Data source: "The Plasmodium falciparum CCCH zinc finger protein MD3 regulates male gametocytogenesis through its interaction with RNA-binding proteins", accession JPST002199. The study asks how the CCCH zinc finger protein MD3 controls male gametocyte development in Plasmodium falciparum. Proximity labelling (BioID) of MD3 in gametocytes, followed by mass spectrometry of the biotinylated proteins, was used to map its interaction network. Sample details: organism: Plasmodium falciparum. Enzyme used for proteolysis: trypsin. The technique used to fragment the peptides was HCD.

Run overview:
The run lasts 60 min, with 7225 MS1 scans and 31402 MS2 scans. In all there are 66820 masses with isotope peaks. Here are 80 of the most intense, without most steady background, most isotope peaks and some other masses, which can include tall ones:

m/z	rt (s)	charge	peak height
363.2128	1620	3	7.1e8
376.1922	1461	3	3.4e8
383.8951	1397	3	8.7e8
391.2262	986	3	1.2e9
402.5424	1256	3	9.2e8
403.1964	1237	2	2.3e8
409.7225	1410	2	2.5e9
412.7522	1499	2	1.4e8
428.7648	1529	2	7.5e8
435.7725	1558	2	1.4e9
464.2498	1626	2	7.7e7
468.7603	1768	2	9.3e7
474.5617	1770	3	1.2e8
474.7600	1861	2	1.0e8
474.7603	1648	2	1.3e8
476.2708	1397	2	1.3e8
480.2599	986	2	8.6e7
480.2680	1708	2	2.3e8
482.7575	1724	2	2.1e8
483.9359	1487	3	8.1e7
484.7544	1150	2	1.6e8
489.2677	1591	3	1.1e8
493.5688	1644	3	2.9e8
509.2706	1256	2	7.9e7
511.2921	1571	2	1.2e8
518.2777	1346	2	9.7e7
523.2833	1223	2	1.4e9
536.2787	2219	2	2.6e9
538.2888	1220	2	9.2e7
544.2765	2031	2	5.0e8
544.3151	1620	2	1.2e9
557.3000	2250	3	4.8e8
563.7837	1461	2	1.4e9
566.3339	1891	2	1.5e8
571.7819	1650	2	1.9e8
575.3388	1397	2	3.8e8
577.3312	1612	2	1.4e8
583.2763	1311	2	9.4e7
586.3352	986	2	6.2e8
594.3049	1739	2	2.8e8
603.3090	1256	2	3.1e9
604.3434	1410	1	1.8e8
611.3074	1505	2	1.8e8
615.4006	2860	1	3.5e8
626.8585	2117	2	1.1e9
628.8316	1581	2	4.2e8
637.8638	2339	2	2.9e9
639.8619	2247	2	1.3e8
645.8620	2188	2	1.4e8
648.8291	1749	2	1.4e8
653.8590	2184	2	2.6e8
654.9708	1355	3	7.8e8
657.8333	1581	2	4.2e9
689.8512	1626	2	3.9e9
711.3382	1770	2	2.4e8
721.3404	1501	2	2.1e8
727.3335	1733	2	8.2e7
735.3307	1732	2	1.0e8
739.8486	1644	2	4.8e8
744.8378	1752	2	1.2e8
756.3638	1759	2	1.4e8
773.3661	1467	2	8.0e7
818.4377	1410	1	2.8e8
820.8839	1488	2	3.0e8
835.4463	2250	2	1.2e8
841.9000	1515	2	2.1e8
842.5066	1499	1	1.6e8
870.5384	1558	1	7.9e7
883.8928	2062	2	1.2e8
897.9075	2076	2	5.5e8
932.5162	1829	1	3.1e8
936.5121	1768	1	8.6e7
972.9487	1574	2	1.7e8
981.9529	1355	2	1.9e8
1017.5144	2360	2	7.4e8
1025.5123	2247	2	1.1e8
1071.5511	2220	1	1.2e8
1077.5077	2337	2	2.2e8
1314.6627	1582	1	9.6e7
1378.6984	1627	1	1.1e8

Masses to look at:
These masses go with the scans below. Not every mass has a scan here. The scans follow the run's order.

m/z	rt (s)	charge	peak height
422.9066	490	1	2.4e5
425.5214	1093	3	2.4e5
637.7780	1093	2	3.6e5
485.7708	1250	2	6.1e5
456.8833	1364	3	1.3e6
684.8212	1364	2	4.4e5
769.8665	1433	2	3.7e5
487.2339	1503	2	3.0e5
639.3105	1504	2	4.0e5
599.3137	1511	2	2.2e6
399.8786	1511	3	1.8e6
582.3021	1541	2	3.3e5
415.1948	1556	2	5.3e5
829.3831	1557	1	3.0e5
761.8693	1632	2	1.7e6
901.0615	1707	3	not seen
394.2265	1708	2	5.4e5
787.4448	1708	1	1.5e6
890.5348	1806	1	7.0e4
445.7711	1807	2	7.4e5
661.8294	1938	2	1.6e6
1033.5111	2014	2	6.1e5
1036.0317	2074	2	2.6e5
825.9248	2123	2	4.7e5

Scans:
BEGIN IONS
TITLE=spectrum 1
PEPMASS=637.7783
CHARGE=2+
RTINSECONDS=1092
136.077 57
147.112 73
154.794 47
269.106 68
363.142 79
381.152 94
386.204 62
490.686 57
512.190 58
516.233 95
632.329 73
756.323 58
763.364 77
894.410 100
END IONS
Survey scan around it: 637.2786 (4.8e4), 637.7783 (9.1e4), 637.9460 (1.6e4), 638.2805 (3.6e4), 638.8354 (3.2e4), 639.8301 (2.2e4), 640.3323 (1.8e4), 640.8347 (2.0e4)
Annotated peaks: y1 +K = 147.112; y5 = 632.329; y6 +M = 763.364; y7 +M = 894.410; y8 2+ +H = 516.233; b3 +NEH = 381.152; b4 +M = 512.190; b6 +MI = 756.323; y3-H2O = 386.204; b3-H2O = 363.142; int HM = 269.106
Shortlist:
* NEHMMIDEQK (very strong)

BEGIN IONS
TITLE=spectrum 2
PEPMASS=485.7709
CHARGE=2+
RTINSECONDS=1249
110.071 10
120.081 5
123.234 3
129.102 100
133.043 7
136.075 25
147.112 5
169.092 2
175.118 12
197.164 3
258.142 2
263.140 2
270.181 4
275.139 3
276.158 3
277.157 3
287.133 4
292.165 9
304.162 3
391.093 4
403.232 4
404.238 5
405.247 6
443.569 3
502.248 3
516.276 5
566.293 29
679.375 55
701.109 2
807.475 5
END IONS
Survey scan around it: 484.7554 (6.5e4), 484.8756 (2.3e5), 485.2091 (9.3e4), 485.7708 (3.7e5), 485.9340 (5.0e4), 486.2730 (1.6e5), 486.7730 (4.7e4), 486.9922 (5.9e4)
Annotated peaks: y1 +R = 175.118; y2 +E = 304.162; y3 +V = 403.232; y4 +Y = 566.293; y5 +I = 679.375; y6 +K = 807.475; y6 2+ = 404.238; b2 +YK = 292.165; b3 +I = 405.247; y2-NH3 = 287.133; b2-NH3 = 275.139; int YV = 263.140; imm Y = 136.075
Shortlist:
* YKIYVER (very strong)

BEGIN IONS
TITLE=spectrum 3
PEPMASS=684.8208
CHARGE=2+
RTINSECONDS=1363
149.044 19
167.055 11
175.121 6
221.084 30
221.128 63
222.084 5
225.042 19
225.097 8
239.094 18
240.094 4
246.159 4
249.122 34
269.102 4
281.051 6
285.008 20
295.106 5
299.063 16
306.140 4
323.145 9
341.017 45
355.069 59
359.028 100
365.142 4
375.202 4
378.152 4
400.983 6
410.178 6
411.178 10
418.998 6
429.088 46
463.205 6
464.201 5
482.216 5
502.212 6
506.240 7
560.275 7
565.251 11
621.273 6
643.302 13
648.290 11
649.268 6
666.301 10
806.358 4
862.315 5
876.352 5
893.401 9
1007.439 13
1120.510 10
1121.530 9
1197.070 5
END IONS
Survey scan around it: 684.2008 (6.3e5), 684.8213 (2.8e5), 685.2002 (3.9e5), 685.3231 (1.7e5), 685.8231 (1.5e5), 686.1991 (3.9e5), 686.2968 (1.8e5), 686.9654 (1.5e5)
Annotated peaks: y3 +NNK = 375.202; y4 +M = 506.240; y5 +H = 643.302; y6 +Y = 806.358; y7 +S = 893.401; y8 +N = 1007.439; y9 +I = 1120.510; b2 +TF = 249.122; y7-NH3 = 876.352; a2 = 221.128
Shortlist:
* TFINSYHMNNK (very strong)

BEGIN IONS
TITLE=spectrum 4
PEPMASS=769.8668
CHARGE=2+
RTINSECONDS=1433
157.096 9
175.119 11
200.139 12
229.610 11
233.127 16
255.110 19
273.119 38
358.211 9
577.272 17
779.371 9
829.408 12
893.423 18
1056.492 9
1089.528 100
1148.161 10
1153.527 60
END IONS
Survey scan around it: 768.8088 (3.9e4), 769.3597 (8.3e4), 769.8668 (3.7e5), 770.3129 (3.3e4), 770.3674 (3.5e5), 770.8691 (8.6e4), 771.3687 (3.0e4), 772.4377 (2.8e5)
Annotated peaks: y1 +R = 175.119; y6 = 779.371; y7 +N = 893.423; y8 +Y = 1056.492; y9 +P = 1153.527; y9 2+ = 577.272; b3 +ASN = 273.119; y9-CH4SO = 1089.528; b3-H2O = 255.110
Shortlist:
* ASNLPYNNETM[+15.9949]IR (very strong)

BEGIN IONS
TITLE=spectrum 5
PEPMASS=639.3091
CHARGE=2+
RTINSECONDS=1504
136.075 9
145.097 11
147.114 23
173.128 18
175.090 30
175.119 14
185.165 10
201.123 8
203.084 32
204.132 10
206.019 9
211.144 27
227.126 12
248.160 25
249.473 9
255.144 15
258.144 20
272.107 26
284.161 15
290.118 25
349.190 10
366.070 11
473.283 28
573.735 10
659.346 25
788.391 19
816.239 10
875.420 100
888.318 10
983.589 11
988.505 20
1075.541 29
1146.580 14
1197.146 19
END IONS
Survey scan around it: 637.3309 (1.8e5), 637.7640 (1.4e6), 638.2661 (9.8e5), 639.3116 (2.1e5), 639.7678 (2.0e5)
Annotated peaks: y1 +R = 175.119; y4 +NAI = 473.283; y6 +AD = 659.346; y7 +E = 788.391; y8 +S = 875.420; y9 +I = 988.505; y10 +S = 1075.541; y11 +A = 1146.580; b2 +MA = 203.084; b3 +S = 290.118; b3-H2O = 272.107; a2 = 175.090; int SI-CO = 173.128; int SI = 201.123
Shortlist:
* MASISEADNAIR (very strong)

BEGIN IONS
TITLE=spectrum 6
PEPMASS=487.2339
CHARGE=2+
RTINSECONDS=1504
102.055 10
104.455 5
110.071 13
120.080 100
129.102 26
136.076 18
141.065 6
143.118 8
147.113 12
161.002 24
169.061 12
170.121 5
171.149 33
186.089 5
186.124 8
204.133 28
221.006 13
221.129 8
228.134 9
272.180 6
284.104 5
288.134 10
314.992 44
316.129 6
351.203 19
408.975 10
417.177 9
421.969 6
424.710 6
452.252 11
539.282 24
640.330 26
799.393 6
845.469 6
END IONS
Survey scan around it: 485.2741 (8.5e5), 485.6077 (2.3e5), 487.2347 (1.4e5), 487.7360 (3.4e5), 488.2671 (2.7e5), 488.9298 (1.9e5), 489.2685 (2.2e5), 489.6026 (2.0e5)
Annotated peaks: y1 +K = 147.113; y2 +G = 204.133; y3 +F = 351.203; y4 +T = 452.252; y5 +S = 539.282; y6 +T = 640.330; y1-H2O = 129.102; y2-H2O = 186.124; b2-H2O = 169.061; b3-H2O = 316.129; b4-H2O = 417.177; a1 = 102.055; imm F = 120.080
Shortlist:
* EGFTSTFGK (very strong)

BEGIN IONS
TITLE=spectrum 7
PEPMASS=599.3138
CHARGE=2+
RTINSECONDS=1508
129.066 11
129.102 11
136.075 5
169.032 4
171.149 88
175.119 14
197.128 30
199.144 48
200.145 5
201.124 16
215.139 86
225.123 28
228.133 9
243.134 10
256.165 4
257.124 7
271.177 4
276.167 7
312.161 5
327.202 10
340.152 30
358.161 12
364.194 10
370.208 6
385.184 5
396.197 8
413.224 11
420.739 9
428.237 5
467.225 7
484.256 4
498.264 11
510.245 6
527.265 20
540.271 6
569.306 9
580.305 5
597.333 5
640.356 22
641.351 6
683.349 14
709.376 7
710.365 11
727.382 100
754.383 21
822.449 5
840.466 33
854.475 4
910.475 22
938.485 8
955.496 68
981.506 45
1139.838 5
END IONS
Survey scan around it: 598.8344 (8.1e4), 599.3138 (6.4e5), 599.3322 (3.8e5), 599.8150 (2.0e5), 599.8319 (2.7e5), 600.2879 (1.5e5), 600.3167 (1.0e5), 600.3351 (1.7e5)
Annotated peaks: y1 +R = 175.119; y2 +T = 276.167; y3 +H = 413.224; y4 +N = 527.265; y5 +L = 640.356; y6 +S = 727.382; y6 2+ = 364.194; y7 +I = 840.466; y7 2+ = 420.739; y8 +D = 955.496; b2 +EI = 243.134; b3 +D = 358.161; y3-NH3 = 396.197; y4-NH3 = 510.245; y5-NH3 2+ = 312.161; y6-H2O = 709.376; y6-NH3 = 710.365; y7-H2O = 822.449; b2-H2O = 225.123; b3-H2O = 340.152; b5-H2O = 540.271; a2 = 215.139; int IS = 201.124; int LN = 228.133
Shortlist:
* EIDISLNHTR (very strong)

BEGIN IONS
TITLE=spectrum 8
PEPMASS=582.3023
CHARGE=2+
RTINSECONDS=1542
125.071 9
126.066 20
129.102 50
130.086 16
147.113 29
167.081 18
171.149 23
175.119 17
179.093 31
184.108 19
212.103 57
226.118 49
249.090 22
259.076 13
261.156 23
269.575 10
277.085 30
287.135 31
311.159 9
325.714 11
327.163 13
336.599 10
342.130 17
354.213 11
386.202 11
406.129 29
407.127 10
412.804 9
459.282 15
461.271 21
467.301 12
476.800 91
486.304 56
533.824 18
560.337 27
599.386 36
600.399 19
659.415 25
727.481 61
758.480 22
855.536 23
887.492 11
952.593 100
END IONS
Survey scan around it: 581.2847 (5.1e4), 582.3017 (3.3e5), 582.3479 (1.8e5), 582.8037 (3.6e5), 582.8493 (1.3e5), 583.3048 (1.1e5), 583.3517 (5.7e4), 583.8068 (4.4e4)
Annotated peaks: y1 +K = 147.113; y2 +N = 261.156; y4 +SL = 461.271; y5 +V = 560.337; y6 +V = 659.415; y7 +V = 758.480; b2 +M[+15.9949]E = 277.085; b3 +E = 406.129; y1-H2O = 129.102; y1-NH3 = 130.086; b2-H2O = 259.076; b3-CH4SO = 342.130; a2 = 249.090
Shortlist:
* M[+15.9949]EEVVVSLNK (very strong)

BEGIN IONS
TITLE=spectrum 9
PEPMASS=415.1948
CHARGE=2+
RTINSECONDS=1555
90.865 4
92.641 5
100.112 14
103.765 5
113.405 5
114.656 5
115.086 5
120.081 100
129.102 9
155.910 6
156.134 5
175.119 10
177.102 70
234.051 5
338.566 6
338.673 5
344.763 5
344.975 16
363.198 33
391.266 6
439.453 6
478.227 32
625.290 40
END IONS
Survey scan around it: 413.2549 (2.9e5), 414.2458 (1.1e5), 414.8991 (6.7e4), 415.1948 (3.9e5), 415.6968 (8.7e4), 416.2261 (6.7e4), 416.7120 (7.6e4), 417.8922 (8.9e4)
Annotated peaks: y1 +R = 175.119; y3 +ST = 363.198; y4 +D = 478.227; y5 +F = 625.290; a2 = 177.102; imm F = 120.081
Shortlist:
* GFFDSTR (very strong)

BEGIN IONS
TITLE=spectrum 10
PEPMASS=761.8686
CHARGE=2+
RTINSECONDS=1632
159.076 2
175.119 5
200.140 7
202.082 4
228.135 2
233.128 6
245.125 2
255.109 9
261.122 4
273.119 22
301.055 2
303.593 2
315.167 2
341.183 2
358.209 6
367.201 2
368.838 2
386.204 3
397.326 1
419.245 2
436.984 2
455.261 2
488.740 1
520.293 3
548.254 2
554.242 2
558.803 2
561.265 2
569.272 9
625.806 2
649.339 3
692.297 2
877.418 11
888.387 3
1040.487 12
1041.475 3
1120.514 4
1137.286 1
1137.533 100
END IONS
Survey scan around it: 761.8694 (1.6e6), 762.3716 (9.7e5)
Against scan 4, the neutral mass is about 16.00 Da lighter. Shared peaks include that scan's b3 and y1. Moved by the same mass, divided by the ion's charge: scan 4's y7 to 877.418, y8 to 1040.487, y9 to 1137.533, y9 2+ to 569.272.
Annotated peaks: y1 +R = 175.119; y3 +MI = 419.245; y4 +T = 520.293; y5 +E = 649.339; y7 +NN = 877.418; y8 +Y = 1040.487; y9 +P = 1137.533; y9 2+ = 569.272; y10 2+ +L = 625.806; b2 +AS = 159.076; b3 +N = 273.119; b4 +L = 386.204; y9-NH3 = 1120.514; b3-H2O = 255.109; a3 = 245.125; a4 = 358.209; int NL-CO = 200.140; int SN = 202.082; int NL = 228.135; int PY-CO = 233.128; int PY = 261.122; int SNL = 315.167
Shortlist:
* ASNLPYNNETMIR (very strong)

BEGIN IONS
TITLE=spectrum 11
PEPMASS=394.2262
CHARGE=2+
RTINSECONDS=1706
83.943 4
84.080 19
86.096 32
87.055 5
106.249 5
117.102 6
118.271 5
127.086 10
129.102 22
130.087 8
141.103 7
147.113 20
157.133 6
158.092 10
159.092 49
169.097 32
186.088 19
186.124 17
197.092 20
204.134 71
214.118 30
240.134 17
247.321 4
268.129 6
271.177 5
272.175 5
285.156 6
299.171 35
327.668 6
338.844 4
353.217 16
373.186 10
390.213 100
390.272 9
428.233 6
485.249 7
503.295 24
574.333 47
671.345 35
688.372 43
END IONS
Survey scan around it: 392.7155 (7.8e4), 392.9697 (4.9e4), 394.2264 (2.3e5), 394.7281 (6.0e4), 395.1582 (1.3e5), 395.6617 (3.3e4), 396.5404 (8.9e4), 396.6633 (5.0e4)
Annotated peaks: y1 +K = 147.113; y2 +G = 204.134; y3 +W = 390.213; y4 +L = 503.295; y5 +A = 574.333; y6 +N = 688.372; b2 +VN = 214.118; b3 +A = 285.156; y1-H2O = 129.102; y1-NH3 = 130.087; y3-NH3 = 373.186; y6-NH3 = 671.345; b2-NH3 = 197.092; b3-NH3 = 268.129; a2 = 186.124; int NA-CO = 158.092; int NA = 186.088; int NAL = 299.171; int NALW = 485.249; imm K-NH3 = 84.080; imm L/I = 86.096; imm N = 87.055; imm W = 159.092
Shortlist:
* VNALWGK (very strong)

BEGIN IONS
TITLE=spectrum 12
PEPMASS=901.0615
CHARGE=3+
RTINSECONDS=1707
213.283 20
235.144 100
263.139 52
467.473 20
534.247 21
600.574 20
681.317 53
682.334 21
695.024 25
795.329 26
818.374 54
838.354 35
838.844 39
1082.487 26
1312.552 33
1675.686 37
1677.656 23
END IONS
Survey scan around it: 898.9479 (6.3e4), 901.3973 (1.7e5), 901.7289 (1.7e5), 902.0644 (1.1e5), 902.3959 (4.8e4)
Annotated peaks: y4 = 534.247; y5 +F = 681.317; y6 +H = 818.374; y8 +TY = 1082.487; y13 = 1675.686; y13 2+ = 838.354; b2 +YV = 263.139; a2 = 235.144
Shortlist:
* YVTGTNYQVSNYNDTYHFNNMR (strong)

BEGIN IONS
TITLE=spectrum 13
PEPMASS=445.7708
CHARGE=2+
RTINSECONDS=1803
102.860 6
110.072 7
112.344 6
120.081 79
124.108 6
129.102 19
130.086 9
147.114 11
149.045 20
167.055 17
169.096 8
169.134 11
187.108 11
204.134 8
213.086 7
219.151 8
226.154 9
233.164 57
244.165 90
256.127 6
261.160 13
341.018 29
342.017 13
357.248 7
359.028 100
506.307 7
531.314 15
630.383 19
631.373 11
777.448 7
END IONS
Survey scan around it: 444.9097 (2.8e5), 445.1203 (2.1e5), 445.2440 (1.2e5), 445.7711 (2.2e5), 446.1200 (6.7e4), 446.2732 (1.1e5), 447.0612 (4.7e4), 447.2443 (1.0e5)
Annotated peaks: y1 +K = 147.114; y2 +P = 244.165; y3 +I = 357.248; y5 +SS = 531.314; y6 +V = 630.383; y7 +F = 777.448; b2 +LF = 261.160; y1-H2O = 129.102; y1-NH3 = 130.086; y2-H2O = 226.154; a2 = 233.164; int VS-H2O = 169.096; int VS = 187.108; imm F = 120.081
Shortlist:
* LFVSSIPK (very strong)

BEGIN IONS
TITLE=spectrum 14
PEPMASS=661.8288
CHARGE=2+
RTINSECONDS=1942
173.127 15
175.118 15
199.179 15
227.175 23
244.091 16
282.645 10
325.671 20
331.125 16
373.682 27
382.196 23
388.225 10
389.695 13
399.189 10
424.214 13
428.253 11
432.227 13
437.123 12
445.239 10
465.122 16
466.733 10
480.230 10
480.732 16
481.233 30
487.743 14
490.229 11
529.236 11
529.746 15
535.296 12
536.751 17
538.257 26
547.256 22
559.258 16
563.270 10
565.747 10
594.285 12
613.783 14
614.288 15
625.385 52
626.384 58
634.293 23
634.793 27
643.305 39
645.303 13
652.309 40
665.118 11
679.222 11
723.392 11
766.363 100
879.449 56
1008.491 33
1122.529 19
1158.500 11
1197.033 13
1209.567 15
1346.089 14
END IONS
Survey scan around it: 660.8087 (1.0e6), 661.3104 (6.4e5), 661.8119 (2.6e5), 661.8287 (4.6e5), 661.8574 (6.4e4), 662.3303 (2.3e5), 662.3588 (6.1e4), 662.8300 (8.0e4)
Annotated peaks: y1 +R = 175.118; y3 +NV = 388.225; y4 +F = 535.296; y6 +CQ = 766.363; y7 +L = 879.449; y8 +E = 1008.491; y9 +N = 1122.529; y10 +S = 1209.567; a2 = 173.127; int SNE = 331.125
Shortlist:
* LSNELCQFNVR (very strong)

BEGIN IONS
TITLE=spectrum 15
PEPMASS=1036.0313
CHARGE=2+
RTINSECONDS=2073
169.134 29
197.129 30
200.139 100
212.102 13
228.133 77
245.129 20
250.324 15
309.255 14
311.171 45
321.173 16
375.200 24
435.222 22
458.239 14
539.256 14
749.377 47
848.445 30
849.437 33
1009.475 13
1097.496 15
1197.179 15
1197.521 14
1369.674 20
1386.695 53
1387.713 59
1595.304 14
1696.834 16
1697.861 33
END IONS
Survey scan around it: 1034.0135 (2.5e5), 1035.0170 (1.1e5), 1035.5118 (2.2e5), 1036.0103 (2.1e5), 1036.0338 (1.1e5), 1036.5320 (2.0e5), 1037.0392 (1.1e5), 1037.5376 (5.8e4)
Annotated peaks: y3 +SSK = 321.173; y4 +N = 435.222; y7 +SNI = 749.377; y8 +V = 848.445; y13 = 1386.695; y16 +PVN = 1696.834; b2 +NI = 228.133; b3 +F = 375.200; y13-NH3 = 1369.674; a2 = 200.139; int PV-CO = 169.134; int PV = 197.129; int NP = 212.102; int FP = 245.129; int PVN = 311.171; int FPVN = 458.239; int PNNNV = 539.256
Shortlist:
* NIFPVNPNNNVVSNINSSK (strong)

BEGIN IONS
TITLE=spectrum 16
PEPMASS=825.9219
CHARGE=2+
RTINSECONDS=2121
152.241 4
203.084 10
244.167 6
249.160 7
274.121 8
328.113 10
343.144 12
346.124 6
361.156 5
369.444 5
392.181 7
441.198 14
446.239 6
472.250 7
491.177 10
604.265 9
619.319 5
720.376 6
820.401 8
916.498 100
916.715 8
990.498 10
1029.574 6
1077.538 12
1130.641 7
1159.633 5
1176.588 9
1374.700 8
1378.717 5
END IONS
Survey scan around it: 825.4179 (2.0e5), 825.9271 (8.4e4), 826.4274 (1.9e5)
Annotated peaks: y6 = 720.376; y8 +PV = 916.498; y9 +I = 1029.574; y12 +DET = 1374.700; b3 +IYD = 392.181; b5-H2O = 604.265; a2 = 249.160; int DET-H2O = 328.113; int DET = 346.124
Shortlist:
* IYDETIPVGNFVQR (strong)
Further peaks fit a co-eluting peptide: MAASIVSAVSNFNNPK/2 at m/z 825.42, with b2 = 203.084; y2 = 244.167; b3 = 274.121; b4 = 361.156; y4 = 472.250; y5 = 619.319; y9 = 990.498

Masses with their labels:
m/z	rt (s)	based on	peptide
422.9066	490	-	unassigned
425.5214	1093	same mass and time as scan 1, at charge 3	NEHMMIDEQK
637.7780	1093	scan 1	NEHMMIDEQK
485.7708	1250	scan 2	YKIYVER
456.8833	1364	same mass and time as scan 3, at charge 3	TFINSYHMNNK
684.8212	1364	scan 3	TFINSYHMNNK
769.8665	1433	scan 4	ASNLPYNNETM[+15.9949]IR
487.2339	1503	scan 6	EGFTSTFGK
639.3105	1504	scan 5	MASISEADNAIR
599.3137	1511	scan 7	EIDISLNHTR
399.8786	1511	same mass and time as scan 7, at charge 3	EIDISLNHTR
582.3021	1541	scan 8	M[+15.9949]EEVVVSLNK
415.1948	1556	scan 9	GFFDSTR
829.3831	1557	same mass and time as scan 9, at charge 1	GFFDSTR
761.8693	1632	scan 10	ASNLPYNNETMIR
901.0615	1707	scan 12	YVTGTNYQVSNYNDTYHFNNMR
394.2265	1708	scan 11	VNALWGK
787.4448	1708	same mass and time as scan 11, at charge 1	VNALWGK
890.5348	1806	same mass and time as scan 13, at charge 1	LFVSSIPK
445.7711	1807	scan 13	LFVSSIPK
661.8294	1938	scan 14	LSNELCQFNVR
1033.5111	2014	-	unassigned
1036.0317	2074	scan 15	NIFPVNPNNNVVSNINSSK
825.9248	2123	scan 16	IYDETIPVGNFVQR